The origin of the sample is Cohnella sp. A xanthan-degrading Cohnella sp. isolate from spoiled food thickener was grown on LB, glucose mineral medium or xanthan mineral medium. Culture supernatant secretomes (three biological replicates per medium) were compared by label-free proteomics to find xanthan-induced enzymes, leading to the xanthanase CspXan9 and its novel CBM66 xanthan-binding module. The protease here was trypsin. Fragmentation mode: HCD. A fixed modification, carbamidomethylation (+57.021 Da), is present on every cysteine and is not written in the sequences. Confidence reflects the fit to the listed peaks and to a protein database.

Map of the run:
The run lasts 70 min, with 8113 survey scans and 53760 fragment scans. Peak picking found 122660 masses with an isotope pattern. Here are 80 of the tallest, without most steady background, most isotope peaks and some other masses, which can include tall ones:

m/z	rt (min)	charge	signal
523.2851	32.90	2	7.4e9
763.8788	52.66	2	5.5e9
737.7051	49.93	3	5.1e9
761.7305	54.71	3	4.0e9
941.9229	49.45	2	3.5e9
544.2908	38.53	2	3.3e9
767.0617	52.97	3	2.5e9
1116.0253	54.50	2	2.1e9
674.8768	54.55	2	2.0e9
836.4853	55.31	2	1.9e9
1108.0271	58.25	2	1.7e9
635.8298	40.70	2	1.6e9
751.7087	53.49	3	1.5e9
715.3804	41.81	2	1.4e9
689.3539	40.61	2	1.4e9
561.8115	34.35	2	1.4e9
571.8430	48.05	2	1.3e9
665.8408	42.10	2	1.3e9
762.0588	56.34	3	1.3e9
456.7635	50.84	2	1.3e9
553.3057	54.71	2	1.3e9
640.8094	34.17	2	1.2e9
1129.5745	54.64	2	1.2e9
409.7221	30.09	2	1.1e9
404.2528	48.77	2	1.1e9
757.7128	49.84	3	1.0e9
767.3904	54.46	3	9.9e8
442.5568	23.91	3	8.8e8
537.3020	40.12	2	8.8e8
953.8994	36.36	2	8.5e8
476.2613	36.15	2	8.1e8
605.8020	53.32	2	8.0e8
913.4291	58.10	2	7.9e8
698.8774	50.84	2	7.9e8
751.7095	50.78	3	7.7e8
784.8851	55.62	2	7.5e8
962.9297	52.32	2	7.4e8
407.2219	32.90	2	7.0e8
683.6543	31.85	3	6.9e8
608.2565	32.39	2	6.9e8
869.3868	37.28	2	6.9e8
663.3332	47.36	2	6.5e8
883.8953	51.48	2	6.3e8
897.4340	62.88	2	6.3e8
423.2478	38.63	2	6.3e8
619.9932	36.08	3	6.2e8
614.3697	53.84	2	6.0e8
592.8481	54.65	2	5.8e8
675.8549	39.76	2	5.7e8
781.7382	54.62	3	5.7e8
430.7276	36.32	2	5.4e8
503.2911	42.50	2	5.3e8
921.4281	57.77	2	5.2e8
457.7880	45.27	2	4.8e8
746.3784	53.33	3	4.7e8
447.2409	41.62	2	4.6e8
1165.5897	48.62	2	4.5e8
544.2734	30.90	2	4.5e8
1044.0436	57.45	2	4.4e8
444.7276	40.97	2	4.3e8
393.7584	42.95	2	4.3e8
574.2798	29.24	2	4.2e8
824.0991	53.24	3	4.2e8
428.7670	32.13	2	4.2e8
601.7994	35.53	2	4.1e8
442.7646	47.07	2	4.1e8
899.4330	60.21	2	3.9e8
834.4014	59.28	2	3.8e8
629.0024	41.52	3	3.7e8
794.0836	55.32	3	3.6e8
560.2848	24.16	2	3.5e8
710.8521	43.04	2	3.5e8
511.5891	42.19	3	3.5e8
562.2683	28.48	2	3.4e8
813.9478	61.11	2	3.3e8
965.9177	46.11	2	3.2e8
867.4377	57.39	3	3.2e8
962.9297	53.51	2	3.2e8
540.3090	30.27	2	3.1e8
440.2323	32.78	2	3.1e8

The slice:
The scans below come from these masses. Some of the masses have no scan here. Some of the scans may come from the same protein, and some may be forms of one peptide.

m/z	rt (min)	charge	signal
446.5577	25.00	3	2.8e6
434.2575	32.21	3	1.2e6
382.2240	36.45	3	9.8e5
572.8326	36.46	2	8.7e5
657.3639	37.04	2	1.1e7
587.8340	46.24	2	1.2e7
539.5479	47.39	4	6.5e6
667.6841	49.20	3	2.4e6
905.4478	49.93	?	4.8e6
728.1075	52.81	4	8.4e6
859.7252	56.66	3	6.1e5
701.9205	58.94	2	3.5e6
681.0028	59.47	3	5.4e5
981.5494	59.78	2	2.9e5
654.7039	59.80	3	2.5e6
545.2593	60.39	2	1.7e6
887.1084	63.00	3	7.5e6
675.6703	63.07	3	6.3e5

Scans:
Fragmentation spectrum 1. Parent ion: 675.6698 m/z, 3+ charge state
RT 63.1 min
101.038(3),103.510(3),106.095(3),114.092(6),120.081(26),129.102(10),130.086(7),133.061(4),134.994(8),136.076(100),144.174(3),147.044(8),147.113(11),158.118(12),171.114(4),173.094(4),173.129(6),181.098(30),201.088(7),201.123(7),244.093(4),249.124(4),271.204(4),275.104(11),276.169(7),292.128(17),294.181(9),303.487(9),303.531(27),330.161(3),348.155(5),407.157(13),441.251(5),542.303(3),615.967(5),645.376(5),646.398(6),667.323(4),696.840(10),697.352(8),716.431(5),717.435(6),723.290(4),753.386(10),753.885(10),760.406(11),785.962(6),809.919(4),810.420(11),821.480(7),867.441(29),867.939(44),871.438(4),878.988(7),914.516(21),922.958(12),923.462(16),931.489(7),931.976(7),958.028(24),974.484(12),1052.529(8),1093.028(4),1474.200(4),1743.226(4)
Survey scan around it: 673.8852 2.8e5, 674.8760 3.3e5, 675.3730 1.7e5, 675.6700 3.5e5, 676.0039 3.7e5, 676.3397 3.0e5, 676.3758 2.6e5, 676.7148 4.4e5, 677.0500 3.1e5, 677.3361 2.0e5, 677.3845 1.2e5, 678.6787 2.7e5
Annotation:
- imm F, 120.081
- y1-H2O+, 129.102
- y1-NH3+, 130.086
- imm Y, 136.076
- y1+, 147.113
- b2-NH3+, 275.104
- y2-H2O+, 276.169
- b2+, 292.128
- y2+, 294.181
- b3+, 407.157
- y3+, 441.251
- y4+, 542.303
- y11++, 696.840
- y12++, 753.386
- y12++ M+1, 753.885
- y13++, 809.919
- y14++, 867.441
- y14++ M+1, 867.939
- y15-NH3++, 922.958
- y15-NH3++ M+1, 923.462
- y8+, 974.484
Best match: YQDLIFRDPGFMTFFK [confident]
Source protein: Phosphoenolpyruvate carboxylase (ppc, A0ABT6TCB8, Cohnella hashimotonis)

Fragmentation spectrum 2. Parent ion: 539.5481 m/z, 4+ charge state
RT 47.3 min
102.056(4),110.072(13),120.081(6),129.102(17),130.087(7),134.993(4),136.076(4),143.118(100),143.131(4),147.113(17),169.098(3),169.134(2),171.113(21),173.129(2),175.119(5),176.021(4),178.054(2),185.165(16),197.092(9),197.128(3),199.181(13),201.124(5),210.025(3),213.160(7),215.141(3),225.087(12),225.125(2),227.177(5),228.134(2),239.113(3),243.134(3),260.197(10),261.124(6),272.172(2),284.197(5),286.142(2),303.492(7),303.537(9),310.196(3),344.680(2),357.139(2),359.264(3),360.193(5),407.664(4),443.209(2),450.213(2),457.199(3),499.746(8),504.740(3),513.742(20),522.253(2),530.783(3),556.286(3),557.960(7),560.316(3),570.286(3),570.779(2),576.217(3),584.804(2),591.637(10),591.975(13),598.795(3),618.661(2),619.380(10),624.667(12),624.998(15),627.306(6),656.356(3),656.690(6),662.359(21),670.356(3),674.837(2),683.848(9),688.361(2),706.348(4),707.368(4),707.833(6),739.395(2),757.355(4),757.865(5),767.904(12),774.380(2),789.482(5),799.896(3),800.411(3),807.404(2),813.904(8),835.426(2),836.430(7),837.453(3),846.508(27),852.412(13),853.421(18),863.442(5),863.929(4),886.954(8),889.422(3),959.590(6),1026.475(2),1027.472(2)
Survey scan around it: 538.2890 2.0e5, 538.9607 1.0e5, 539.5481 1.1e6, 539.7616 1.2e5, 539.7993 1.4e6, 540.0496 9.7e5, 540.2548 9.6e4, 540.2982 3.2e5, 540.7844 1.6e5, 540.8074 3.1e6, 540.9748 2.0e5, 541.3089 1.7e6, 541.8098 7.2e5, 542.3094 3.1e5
Annotation:
- imm E, 102.056
- imm H, 110.072
- y1-H2O+, 129.102
- y1-NH3+, 130.087
- imm Y, 136.076
- a2+, 143.118
- y1+, 147.113
- b2+, 171.113
- int VT-CO, 173.129
- int LV-CO, 185.165
- int IL-CO, 199.181
- int VT, 201.124
- int LV, 213.160
- int IL, 227.177
- int IGG, 228.134
- int TH, 239.113
- y2+, 260.197
- int PY, 261.124
- b3+, 284.197
- y5++, 310.196
- y3+, 359.264
- int PYV, 360.193
- y15+++, 557.960
- y16+++, 591.637
- y16+++ M+1, 591.975
- b11++, 598.795
- y5+, 619.380
- y17+++, 624.667
- y17+++ M+1, 624.998
- y18+++, 662.359
- b19+++, 670.356
- b13-H2O++, 674.837
- b13++, 683.848
- y13++, 739.395
- y14++, 767.904
- y7+, 789.482
- y15++, 836.430
- y8+, 846.508
- y16++, 886.954
- y9+, 959.590
Best match: GILVTHGHEDHIGGLPYVLK [confident]
Source protein: Ribonuclease J (rnj, A0ABT6TJX5, Cohnella hashimotonis)

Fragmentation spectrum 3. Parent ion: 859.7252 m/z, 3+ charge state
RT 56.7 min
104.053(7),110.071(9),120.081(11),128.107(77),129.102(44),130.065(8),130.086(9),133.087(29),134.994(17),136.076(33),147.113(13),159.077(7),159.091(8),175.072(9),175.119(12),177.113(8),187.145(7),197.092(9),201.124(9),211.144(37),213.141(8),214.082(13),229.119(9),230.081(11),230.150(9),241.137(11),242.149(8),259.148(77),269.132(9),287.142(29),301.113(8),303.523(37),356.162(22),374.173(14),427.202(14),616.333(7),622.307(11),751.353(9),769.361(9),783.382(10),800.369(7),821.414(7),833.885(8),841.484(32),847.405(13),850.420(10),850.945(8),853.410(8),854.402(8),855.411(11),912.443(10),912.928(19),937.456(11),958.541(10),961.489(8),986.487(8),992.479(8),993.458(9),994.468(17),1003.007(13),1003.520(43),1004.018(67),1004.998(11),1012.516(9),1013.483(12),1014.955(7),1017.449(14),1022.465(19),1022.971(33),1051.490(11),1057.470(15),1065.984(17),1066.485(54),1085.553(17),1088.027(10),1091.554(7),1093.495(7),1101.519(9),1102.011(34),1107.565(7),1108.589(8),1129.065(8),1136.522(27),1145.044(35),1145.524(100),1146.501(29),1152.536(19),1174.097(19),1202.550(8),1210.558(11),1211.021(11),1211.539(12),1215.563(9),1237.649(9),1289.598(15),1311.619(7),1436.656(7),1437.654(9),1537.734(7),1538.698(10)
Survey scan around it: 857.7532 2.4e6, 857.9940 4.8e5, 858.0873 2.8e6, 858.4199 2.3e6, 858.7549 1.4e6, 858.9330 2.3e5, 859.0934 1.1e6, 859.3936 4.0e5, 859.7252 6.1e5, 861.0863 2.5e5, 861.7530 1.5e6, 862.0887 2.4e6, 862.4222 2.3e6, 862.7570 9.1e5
Annotation:
- imm M, 104.053
- imm H, 110.071
- imm F, 120.081
- imm Y, 136.076
- imm W, 159.091
- y1+, 175.119
- y4+, 622.307
- y5+, 751.353
- y12++, 769.361
- y6+, 850.420
- y14++, 855.411
- y15++, 912.928
- y7+, 937.456
- y16++, 994.468
- y17++, 1022.971
- y8+, 1051.490
- y9+, 1152.536
- y10+, 1289.598
- y11+, 1436.656
- y11+ M+1, 1437.654
- y12+, 1537.734
Best match: LM[+15.9949]SANGYN[+0.9840]TATFHTNSVEFWNR [tentative] / LM[+15.9949]SAN[+0.9840]GYNTATFHTNSVEFWNR [doubtful] / LM[+15.9949]SANGYNTATFHTNSVEFWNR selected as M+1 [doubtful]
Source protein: LTA synthase family protein (KB449_26635, A0ABT6TNX4, Cohnella hashimotonis)

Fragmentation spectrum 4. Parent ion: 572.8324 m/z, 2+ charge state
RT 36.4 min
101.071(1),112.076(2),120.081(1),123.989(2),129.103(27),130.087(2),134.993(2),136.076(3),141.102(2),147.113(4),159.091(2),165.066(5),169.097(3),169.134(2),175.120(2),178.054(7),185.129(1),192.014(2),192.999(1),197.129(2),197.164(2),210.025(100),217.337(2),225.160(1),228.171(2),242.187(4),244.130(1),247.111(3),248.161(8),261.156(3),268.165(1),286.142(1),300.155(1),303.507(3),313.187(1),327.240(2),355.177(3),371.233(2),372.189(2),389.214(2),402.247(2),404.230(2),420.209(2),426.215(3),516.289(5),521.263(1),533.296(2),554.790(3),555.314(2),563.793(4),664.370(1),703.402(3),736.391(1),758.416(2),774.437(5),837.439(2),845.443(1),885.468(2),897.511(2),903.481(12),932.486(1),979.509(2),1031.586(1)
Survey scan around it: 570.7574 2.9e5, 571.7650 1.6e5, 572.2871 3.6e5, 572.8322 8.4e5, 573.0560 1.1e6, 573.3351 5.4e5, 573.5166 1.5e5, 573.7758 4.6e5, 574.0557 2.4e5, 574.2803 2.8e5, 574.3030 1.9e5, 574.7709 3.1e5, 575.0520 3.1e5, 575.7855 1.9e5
Annotation:
- y1-H2O+, 129.103
- y1-NH3+, 130.087
- y1+, 147.113
- b2-NH3+, 225.160
- b2+, 242.187
- y2+, 248.161
- int LGD, 286.142
- b3+, 371.233
- y4+, 420.209
- y10++, 516.289
- y5+, 533.296
- y7+, 703.402
- y8+, 774.437
- y9-H2O+, 885.468
- b9+, 897.511
- y9+, 903.481
- y10+, 1031.586
Best match: LKEAGLLGDTK [confident]
Source protein: Ribonuclease J (rnj, A0ABT6TJX5, Cohnella hashimotonis)

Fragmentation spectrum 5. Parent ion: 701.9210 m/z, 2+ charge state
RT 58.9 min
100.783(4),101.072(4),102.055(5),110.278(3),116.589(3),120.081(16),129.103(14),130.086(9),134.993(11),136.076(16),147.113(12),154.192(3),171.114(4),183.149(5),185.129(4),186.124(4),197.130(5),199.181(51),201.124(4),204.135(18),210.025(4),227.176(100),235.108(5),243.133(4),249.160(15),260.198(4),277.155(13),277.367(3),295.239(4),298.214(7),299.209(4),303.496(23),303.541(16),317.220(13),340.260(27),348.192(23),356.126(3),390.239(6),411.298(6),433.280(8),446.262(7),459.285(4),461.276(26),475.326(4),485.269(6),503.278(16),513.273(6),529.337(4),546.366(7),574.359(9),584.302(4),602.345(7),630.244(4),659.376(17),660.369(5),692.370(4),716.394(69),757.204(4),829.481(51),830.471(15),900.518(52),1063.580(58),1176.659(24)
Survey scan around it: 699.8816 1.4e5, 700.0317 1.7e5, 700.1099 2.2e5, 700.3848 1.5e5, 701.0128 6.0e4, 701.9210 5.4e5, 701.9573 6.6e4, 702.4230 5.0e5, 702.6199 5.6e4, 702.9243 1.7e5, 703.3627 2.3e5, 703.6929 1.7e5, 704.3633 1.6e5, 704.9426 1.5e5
Annotation:
- imm E, 102.055
- y1-H2O+, 129.103
- y1-NH3+, 130.086
- imm Y, 136.076
- y1+, 147.113
- int LG, 171.114
- int AL, 185.129
- y2-H2O+, 186.124
- a2+, 199.181
- y2+, 204.135
- b2+, 227.176
- int YA, 235.108
- int EI, 243.133
- int IY-CO, 249.160
- int IY, 277.155
- y3-H2O+, 299.209
- y3+, 317.220
- b3+, 340.260
- int IYA, 348.192
- int LIY, 390.239
- y4+, 446.262
- int LIYA, 461.276
- y5-H2O+, 485.269
- y5+, 503.278
- a5+, 546.366
- b5+, 574.359
- y6+, 602.345
- y7+, 659.376
- y8+, 716.394
- y9+, 829.481
- y10+, 900.518
- y11+, 1063.580
- y12+, 1176.659
Best match: LLIYALGGVGEIGK [confident]
Source protein: Ribonuclease J (rnj, A0ABT6TJX5, Cohnella hashimotonis)

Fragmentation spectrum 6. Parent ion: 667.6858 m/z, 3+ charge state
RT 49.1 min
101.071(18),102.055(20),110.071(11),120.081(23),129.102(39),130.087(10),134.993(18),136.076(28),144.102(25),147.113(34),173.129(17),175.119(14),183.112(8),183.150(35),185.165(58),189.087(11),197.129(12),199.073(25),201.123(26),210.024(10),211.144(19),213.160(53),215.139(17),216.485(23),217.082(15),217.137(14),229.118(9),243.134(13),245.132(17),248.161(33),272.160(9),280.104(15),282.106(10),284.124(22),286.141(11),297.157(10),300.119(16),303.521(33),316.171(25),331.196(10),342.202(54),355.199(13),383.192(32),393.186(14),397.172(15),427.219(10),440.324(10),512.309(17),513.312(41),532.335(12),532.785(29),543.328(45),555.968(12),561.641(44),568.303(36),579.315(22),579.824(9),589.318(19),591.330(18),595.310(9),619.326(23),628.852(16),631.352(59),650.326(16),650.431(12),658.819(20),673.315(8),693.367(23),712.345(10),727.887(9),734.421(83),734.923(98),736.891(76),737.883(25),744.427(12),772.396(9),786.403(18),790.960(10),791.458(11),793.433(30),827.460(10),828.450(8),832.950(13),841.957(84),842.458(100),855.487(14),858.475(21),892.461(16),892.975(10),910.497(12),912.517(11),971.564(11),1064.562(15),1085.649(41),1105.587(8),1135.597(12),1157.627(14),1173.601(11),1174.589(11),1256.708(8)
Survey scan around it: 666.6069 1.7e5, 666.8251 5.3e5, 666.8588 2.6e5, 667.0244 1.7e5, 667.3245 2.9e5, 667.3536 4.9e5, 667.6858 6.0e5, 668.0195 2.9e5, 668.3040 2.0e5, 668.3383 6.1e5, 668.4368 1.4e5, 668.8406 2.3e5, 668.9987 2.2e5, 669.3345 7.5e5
Annotation:
- a1+, 102.055
- y1-H2O+, 129.102
- y1-NH3+, 130.087
- y1+, 147.113
- a2+, 189.087
- b2-H2O+, 199.073
- b2+, 217.082
- int STP, 286.141
- b3-H2O+, 300.119
- y3+, 331.196
- b4-H2O+, 397.172
- int PLSE, 427.219
- y16+++, 561.641
- y11++, 579.315
- y12++, 628.852
- y6+, 631.352
- y13++, 693.367
- y14-H2O++, 727.887
- y14++, 736.891
- y7+, 744.427
- y15++, 793.433
- y16-H2O++, 832.950
- y16++, 841.957
- y16++ M+1, 842.458
- y8+, 858.475
- y9+, 971.564
- y11+, 1157.627
- y12+, 1256.708
Best match: ESTPLSEVGELNIGSRPSK selected as M+1 [confident]
Source protein: Phosphoenolpyruvate carboxylase (ppc, A0ABT6TCB8, Cohnella hashimotonis)

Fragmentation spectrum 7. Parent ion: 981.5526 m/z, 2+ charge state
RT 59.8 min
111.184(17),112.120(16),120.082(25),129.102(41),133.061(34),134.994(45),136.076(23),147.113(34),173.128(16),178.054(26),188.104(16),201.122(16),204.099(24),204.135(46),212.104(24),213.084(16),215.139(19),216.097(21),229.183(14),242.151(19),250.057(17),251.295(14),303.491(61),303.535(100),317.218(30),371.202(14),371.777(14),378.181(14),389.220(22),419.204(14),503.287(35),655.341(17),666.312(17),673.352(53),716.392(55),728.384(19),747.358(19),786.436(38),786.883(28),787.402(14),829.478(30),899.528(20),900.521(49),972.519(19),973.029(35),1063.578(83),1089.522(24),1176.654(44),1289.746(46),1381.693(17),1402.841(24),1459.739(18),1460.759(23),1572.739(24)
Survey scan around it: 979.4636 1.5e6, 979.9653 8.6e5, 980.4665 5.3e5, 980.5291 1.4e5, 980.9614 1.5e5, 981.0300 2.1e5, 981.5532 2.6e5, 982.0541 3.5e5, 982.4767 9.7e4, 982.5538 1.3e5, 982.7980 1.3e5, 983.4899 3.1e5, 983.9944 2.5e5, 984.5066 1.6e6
Annotation: no assignments
Best match: no peptide assigned

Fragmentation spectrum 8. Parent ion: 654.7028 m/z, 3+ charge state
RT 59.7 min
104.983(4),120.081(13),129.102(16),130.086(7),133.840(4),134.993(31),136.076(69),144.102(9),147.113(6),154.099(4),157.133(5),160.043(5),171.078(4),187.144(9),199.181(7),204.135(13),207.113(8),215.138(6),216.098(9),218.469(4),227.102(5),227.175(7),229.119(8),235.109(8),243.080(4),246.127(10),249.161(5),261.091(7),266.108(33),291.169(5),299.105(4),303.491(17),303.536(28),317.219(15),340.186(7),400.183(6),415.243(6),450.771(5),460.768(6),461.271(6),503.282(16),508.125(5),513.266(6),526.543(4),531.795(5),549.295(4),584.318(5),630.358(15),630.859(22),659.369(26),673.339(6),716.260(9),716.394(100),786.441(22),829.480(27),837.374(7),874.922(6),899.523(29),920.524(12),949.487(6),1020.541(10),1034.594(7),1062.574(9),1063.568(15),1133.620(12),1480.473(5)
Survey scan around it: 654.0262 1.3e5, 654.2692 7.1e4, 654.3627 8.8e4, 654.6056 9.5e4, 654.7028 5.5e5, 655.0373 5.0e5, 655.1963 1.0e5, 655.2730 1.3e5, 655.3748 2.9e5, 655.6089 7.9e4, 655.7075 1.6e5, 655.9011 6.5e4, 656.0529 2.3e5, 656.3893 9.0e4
Annotation: no assignments
Best match: unidentified

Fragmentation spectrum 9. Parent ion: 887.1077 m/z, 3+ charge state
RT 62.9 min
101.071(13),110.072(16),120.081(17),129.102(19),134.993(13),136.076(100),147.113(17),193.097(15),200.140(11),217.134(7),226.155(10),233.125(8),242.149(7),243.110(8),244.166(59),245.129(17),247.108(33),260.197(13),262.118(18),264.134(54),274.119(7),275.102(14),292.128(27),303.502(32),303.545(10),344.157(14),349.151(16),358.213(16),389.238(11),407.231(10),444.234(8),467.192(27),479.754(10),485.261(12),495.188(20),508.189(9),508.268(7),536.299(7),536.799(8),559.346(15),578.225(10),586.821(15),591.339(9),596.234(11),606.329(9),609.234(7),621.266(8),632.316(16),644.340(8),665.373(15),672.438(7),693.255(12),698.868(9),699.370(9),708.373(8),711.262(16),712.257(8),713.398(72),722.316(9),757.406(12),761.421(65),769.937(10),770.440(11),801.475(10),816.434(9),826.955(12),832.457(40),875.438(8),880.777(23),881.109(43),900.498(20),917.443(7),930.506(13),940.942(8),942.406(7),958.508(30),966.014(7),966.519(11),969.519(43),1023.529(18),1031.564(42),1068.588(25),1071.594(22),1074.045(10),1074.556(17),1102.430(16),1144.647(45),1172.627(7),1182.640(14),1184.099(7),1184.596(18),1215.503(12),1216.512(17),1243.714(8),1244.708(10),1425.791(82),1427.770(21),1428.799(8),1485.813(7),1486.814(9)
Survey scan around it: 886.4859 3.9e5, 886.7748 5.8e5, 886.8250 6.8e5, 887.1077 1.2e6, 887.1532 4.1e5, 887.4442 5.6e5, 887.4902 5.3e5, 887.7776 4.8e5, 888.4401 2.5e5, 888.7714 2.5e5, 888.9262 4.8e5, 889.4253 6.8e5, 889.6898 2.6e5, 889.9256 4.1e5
Annotation:
- imm H, 110.072
- imm F, 120.081
- y1-H2O+, 129.102
- imm Y, 136.076
- y1+, 147.113
- int PF-CO, 217.134
- y2-H2O+, 226.155
- y2+, 244.166
- int PF, 245.129
- int FN, 262.118
- b2-H2O+, 275.102
- int IPF, 358.213
- y3+, 407.231
- y9++, 485.261
- b4-H2O+, 495.188
- int DMFN, 508.189
- y11++, 591.339
- b5-H2O+, 596.234
- int PFIVHA, 665.373
- b6-H2O+, 711.262
- y13++, 713.398
- y7+, 761.421
- y14++, 769.937
- y14++ M+1, 770.440
- y15++, 826.955
- y8+, 832.457
- precursor-H2O+++, 881.109
- y16++, 900.498
- b16-H2O++, 940.942
- y17++, 966.014
- y17++ M+1, 966.519
- y9+, 969.519
- y18++, 1023.529
- y10+, 1068.588
- y19++, 1074.045
- y19++ M+1, 1074.556
- y21++, 1184.099
- y21++ M+1, 1184.596
- b10-H2O+, 1216.512
- y13+, 1425.791
Best match: EYGYTDMFNIPFIVHAPGVTYPK [confident]
Source protein: LTA synthase family protein (KB449_26635, A0ABT6TNX4, Cohnella hashimotonis)

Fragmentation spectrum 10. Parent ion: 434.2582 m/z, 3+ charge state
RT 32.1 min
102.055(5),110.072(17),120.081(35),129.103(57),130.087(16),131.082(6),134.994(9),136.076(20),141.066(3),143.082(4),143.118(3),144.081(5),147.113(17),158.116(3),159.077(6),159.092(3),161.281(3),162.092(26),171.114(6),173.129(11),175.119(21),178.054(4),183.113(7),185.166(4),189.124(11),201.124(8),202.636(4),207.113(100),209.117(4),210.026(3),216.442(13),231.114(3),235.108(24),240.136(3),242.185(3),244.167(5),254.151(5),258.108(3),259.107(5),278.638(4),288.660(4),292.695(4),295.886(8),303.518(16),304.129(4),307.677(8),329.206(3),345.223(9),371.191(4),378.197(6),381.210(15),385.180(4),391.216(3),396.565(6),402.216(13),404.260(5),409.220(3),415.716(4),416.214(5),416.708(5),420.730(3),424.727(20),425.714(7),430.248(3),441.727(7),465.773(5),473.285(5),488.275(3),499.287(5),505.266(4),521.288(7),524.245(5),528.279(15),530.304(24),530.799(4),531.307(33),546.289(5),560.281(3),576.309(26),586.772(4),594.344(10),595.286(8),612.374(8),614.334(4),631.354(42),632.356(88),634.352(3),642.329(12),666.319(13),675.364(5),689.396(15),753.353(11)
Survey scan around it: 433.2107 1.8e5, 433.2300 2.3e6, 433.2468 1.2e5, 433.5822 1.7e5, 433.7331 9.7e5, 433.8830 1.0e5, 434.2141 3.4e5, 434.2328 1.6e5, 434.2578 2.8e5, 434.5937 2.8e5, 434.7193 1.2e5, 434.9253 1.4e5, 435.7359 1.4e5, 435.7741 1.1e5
Relative to scan 4, the neutral mass is about 156.10 Da heavier. Recurring here: that scan's b2+. Shifted by that mass, divided by the ion's charge: that scan's y2+ to 404.260 (y3+ here), y4+ to 576.309 (y5+ here), y5+ to 689.396 (y6+ here), y10++ to 594.344 (y11++ here).
Annotation:
- imm E, 102.055
- y1+, 175.119
- y3++, 202.636
- b2+, 242.185
- y5++, 288.660
- y11+++, 396.565
- y3+, 404.260
- y8++, 430.248
- y9++, 465.773
- b5+, 499.287
- y10-H2O++, 521.288
- y10++, 530.304
- y5+, 576.309
- y11++, 594.344
- b6+, 612.374
- y6+, 689.396
Best match: LKEAGLLGDTKR [fairly confident]
Source protein: Ribonuclease J (rnj, A0ABT6TJX5, Cohnella hashimotonis)

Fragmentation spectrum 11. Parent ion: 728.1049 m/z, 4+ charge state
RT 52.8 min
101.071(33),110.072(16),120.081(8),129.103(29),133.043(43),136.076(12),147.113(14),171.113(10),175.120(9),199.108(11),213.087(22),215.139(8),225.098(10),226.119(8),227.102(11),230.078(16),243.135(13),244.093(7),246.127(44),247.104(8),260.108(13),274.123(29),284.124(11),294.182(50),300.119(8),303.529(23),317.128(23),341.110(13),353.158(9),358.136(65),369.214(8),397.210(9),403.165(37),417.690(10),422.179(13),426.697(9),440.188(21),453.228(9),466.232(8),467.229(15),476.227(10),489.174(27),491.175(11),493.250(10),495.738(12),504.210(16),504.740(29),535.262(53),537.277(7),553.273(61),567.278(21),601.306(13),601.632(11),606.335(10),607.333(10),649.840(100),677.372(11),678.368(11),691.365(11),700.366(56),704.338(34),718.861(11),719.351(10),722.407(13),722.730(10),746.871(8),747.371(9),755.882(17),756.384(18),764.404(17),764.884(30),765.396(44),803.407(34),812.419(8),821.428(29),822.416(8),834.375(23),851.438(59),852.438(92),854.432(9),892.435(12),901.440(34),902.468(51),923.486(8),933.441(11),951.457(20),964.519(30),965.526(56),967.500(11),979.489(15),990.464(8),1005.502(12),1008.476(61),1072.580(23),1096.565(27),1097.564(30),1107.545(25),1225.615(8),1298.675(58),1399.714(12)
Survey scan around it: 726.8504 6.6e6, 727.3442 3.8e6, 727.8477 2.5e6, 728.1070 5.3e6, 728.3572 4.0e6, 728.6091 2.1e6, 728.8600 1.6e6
Annotation:
- imm H, 110.072
- imm F, 120.081
- y1-H2O+, 129.103
- imm C(cam), 133.043
- y1+, 147.113
- int PEG, 284.124
- y2+, 294.182
- int PDS, 300.119
- int GVC, 317.128
- b3+, 353.158
- int CLE, 403.165
- b8-H2O++, 417.690
- b4-H2O+, 422.179
- b8++, 426.697
- b4+, 440.188
- y4+, 466.232
- b9-H2O++, 467.229
- b9++, 476.227
- b10-H2O++, 495.738
- int CLET, 504.210
- b10++, 504.740
- b5-H2O+, 535.262
- y10++, 537.277
- b5+, 553.273
- y5+, 567.278
- y6+, 704.338
- y7+, 803.407
- b8-H2O+, 834.375
- y8+, 902.468
- b9-H2O+, 933.441
- b9+, 951.457
- b10-H2O+, 990.464
- b10+, 1008.476
- b11+, 1107.545
Best match: TNHSIPDSVGVCLETPEGNVVHTGDFK [fairly confident]
Source protein: a variant or close relative of Ribonuclease J (rnj, A0ABT6TJX5, Cohnella hashimotonis)

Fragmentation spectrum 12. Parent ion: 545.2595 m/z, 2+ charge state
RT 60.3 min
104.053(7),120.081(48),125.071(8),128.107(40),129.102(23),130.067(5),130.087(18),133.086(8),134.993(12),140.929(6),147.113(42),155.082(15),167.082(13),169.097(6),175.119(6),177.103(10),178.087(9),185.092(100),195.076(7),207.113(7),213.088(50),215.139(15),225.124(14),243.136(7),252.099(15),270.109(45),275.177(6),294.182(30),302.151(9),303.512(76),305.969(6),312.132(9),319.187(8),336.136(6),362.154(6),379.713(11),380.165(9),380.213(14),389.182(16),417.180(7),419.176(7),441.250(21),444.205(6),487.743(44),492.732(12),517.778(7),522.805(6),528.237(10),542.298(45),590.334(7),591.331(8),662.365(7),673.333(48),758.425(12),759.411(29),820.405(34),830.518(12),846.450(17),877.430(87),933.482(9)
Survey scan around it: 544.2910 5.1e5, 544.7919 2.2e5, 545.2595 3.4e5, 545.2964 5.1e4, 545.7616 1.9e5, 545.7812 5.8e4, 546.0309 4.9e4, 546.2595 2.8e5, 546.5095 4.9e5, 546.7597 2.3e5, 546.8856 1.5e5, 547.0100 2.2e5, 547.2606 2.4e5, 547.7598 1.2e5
Against scan 1, the neutral mass is about 935.48 Da lighter. Shared peaks include scan 1's y1+, y2+, y3+ and y4+.
Annotation:
- imm M, 104.053
- imm F, 120.081
- y1-H2O+, 129.102
- y1-NH3+, 130.087
- y1+, 147.113
- int PG, 155.082
- a2+, 185.092
- b2-H2O+, 195.076
- b2+, 213.088
- b3-H2O+, 252.099
- b3+, 270.109
- y2+, 294.182
- int PGF, 302.151
- int GFM, 336.136
- int FMT-H2O, 362.154
- int FMT, 380.165
- a4+, 389.182
- b4+, 417.180
- y3+, 441.250
- y8++, 487.743
- y4+, 542.298
- y5+, 673.333
- y6+, 820.405
- y7+, 877.430
Best match: DPGFMTFFK [confident]
Source protein: Phosphoenolpyruvate carboxylase (ppc, A0ABT6TCB8, Cohnella hashimotonis)

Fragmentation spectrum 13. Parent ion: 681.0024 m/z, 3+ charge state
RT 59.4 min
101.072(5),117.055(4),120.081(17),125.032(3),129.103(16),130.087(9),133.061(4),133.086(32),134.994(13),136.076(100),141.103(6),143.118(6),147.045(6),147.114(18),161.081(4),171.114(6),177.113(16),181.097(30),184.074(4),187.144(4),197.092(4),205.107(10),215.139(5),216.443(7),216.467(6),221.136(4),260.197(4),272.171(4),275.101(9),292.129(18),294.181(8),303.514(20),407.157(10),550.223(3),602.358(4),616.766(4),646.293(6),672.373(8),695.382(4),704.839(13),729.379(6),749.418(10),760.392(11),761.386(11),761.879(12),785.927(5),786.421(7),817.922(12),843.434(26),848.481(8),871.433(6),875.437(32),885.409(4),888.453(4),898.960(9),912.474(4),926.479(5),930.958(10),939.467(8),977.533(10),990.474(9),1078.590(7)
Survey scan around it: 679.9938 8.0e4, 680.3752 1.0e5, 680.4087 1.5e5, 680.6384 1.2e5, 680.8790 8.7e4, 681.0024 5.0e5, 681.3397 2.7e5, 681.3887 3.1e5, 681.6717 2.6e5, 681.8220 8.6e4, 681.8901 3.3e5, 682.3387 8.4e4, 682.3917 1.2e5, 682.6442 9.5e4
Compared with scan 1, this peptide measures about 16.00 Da heavier. Shared peaks include scan 1's b2+, b3+, y1+ and y2+. Shifted by that mass, divided by the ion's charge: scan 1's y8+ to 990.474, y11++ to 704.839, y12++ to 761.386, y13++ to 817.922, y14++ to 875.437.
Annotation:
- imm Q, 101.072
- imm F, 120.081
- y1-H2O+, 129.103
- y1-NH3+, 130.087
- imm Y, 136.076
- y1+, 147.114
- b2-NH3+, 275.101
- b2+, 292.129
- y2+, 294.181
- b3+, 407.157
- y11++, 704.839
- y12-CH4SO++, 729.379
- y12++, 761.386
- y13-CH4SO++, 785.927
- y13++, 817.922
- y14-CH4SO++, 843.434
- y14++, 875.437
- y8-CH4SO+, 926.479
- y15-NH3++, 930.958
- y15++, 939.467
- y8+, 990.474
Best match: YQDLIFRDPGFM[+15.9949]TFFK [confident]
Source protein: Phosphoenolpyruvate carboxylase (ppc, A0ABT6TCB8, Cohnella hashimotonis)

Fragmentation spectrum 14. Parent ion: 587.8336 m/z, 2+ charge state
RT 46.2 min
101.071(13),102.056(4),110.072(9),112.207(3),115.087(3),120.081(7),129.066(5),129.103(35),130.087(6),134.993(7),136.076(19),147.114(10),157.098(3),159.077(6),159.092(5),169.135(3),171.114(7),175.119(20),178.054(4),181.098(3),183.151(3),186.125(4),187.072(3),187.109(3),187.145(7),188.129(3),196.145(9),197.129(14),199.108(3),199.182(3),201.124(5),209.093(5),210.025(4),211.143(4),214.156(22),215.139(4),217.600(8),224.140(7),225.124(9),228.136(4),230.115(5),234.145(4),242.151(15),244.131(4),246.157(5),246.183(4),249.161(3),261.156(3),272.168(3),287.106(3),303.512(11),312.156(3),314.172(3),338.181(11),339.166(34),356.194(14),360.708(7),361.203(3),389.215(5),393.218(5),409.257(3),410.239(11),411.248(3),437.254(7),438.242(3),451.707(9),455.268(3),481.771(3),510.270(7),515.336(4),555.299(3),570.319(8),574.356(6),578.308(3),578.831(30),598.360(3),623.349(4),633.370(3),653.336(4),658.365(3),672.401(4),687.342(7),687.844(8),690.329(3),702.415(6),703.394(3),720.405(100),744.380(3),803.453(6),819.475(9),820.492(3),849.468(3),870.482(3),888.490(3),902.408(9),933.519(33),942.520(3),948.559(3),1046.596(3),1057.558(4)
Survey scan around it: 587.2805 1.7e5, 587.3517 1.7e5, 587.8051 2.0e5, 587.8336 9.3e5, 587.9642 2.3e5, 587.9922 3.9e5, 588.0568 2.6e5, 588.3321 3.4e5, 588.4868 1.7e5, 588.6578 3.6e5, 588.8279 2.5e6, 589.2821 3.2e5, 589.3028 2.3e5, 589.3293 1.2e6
Annotation:
- a1+, 101.071
- imm Y, 136.076
- int VP-CO, 169.135
- y1+, 175.119
- int PI-CO, 183.151
- int VP, 197.129
- int PI, 211.143
- a2+, 214.156
- b2-H2O+, 224.140
- b2-NH3+, 225.124
- int LN, 228.136
- b2+, 242.151
- b3-H2O+, 338.181
- b3-NH3+, 339.166
- b3+, 356.194
- y6++, 360.708
- y7++, 410.239
- b4-H2O+, 437.254
- b4-NH3+, 438.242
- b4+, 455.268
- y4+, 510.270
- precursor-H2O++, 578.831
- y5+, 623.349
- y6+, 720.405
- y7+, 819.475
- y8+, 933.519
- y9+, 1046.596
Best match: QLNVPIYATR [confident]
Source protein: Ribonuclease J (rnj, A0ABT6TJX5, Cohnella hashimotonis)

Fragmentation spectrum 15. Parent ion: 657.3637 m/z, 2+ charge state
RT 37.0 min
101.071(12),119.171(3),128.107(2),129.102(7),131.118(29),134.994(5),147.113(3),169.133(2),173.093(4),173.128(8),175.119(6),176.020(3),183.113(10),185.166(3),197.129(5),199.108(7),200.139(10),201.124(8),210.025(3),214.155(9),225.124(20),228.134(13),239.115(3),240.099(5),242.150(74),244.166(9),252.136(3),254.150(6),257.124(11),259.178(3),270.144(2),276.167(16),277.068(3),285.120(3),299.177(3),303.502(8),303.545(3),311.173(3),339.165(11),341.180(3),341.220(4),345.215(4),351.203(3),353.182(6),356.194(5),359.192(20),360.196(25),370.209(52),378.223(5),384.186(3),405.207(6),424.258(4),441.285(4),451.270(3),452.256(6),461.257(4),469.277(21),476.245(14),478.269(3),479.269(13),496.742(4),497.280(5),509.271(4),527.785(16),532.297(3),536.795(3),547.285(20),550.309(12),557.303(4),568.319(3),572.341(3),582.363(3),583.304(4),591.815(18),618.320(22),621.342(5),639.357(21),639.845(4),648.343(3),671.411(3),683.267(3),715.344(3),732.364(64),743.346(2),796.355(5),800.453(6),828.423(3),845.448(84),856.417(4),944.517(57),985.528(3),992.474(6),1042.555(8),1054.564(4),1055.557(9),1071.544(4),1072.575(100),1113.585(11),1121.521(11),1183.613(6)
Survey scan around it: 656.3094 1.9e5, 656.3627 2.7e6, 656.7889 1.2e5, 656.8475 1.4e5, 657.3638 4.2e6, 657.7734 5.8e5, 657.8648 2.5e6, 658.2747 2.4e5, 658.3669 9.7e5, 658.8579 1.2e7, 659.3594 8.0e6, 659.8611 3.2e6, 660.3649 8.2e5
Annotation:
- imm Q, 101.071
- y1+, 175.119
- int QV-CO, 200.139
- a2+, 214.155
- b2-NH3+, 225.124
- int QV, 228.134
- b2+, 242.150
- int QQ, 257.124
- y2+, 276.167
- int QVI, 341.220
- b3-NH3+, 353.182
- int QQV, 356.194
- b3+, 370.209
- y3+, 405.207
- a4+, 441.285
- b4-H2O+, 451.270
- b4-NH3+, 452.256
- b4+, 469.277
- y4+, 476.245
- y10-H2O++, 527.785
- y10++, 536.795
- y5+, 547.285
- b5+, 582.363
- y11-H2O++, 591.815
- y6+, 618.320
- y7-NH3+, 715.344
- y7+, 732.364
- y8-NH3+, 828.423
- y8+, 845.448
- y9+, 944.517
- y10-H2O+, 1054.564
- y10-NH3+, 1055.557
- y10+, 1072.575
- y11-NH3+, 1183.613
Best match: IQQVINAAAETR [confident]
Source protein: a variant or close relative of Ribonuclease J (rnj, A0ABT6TJX5, Cohnella hashimotonis)

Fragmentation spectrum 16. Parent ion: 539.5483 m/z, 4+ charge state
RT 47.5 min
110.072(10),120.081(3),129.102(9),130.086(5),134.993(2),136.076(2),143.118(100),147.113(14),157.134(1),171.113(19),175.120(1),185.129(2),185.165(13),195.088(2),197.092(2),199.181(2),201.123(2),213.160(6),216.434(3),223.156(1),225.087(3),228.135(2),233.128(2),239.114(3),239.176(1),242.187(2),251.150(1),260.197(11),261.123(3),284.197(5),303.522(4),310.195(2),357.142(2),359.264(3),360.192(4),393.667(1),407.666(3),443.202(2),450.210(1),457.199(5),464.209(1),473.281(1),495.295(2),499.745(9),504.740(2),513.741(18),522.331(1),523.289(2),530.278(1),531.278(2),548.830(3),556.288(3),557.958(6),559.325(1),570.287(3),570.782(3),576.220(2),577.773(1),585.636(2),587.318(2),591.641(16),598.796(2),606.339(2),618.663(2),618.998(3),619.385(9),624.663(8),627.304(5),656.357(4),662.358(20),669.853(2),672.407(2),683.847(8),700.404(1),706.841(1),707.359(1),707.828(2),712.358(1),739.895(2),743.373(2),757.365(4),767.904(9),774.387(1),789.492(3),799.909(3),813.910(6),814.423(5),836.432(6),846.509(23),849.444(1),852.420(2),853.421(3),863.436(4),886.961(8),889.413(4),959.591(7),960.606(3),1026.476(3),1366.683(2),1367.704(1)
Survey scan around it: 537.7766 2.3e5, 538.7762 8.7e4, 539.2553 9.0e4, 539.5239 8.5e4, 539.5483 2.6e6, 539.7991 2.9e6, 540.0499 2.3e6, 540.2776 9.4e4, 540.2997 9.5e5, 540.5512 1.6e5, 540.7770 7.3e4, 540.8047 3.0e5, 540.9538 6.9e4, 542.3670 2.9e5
Same precursor as scan 2 and at about the same time. Shared peaks include scan 2's y9+, y14++, y15++, y15+++, y16++, y16+++, y17+++ and y18+++.
Annotation:
- imm H, 110.072
- y1-H2O+, 129.102
- y1-NH3+, 130.086
- imm Y, 136.076
- a2+, 143.118
- y1+, 147.113
- b2+, 171.113
- int LV-CO, 185.165
- int HG, 195.088
- int VT, 201.123
- int LV, 213.160
- int HI-CO, 223.156
- int IGG, 228.135
- int PY-CO, 233.128
- int TH, 239.114
- y2-H2O+, 242.187
- int HI, 251.150
- y2+, 260.197
- int PY, 261.123
- b3+, 284.197
- y5++, 310.195
- y3+, 359.264
- int PYV, 360.192
- y4+, 522.331
- y10++, 548.830
- y15+++, 557.958
- y16+++, 591.641
- b11++, 598.796
- y11++, 606.339
- y5+, 619.385
- y17+++, 624.663
- y18+++, 662.358
- b13++, 683.847
- b14++, 712.358
- y14++, 767.904
- y7+, 789.492
- y15++, 836.432
- y8+, 846.509
- y16++, 886.961
- y9+, 959.591
- b13+, 1366.683
Best match: GILVTHGHEDHIGGLPYVLK [confident]
Source protein: Ribonuclease J (rnj, A0ABT6TJX5, Cohnella hashimotonis)

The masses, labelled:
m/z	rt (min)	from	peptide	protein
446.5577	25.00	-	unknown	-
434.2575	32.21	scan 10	LKEAGLLGDTKR	rnj
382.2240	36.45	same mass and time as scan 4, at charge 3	LKEAGLLGDTK	rnj
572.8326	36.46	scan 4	LKEAGLLGDTK	rnj
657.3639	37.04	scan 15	IQQVINAAAETR	a variant or close relative of rnj
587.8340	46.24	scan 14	QLNVPIYATR	rnj
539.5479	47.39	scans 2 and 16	GILVTHGHEDHIGGLPYVLK	rnj
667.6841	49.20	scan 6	ESTPLSEVGELNIGSRPSK selected as M+1	ppc
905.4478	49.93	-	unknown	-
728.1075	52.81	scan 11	TNHSIPDSVGVCLETPEGNVVHTGDFK	a variant or close relative of rnj
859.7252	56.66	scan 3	LM[+15.9949]SANGYN[+0.9840]TATFHTNSVEFWNR (modification uncertain)	LTA synthase family protein (A0ABT6TNX4)
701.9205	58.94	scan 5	LLIYALGGVGEIGK	rnj
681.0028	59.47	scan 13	YQDLIFRDPGFM[+15.9949]TFFK	ppc
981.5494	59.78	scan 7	unknown	-
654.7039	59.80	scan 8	unknown	-
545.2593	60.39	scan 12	DPGFMTFFK	ppc
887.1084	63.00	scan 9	EYGYTDMFNIPFIVHAPGVTYPK	LTA synthase family protein (A0ABT6TNX4)
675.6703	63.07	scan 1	YQDLIFRDPGFMTFFK	ppc

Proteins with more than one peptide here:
- Scans 1, 6, 12 and 13: 3 peptides of Phosphoenolpyruvate carboxylase (ppc, A0ABT6TCB8, Cohnella hashimotonis). These scans cover residues 713-747 of its 930 residues.
- Scans 2, 4, 5, 10, 11, 14, 15 and 16: 7 peptides of Ribonuclease J (rnj, A0ABT6TJX5, Cohnella hashimotonis) or of its close relatives.
- Scans 3 and 9: 2 peptides of LTA synthase family protein (KB449_26635, A0ABT6TNX4, Cohnella hashimotonis). These scans cover residues 321-342 and 487-509 of its 630 residues.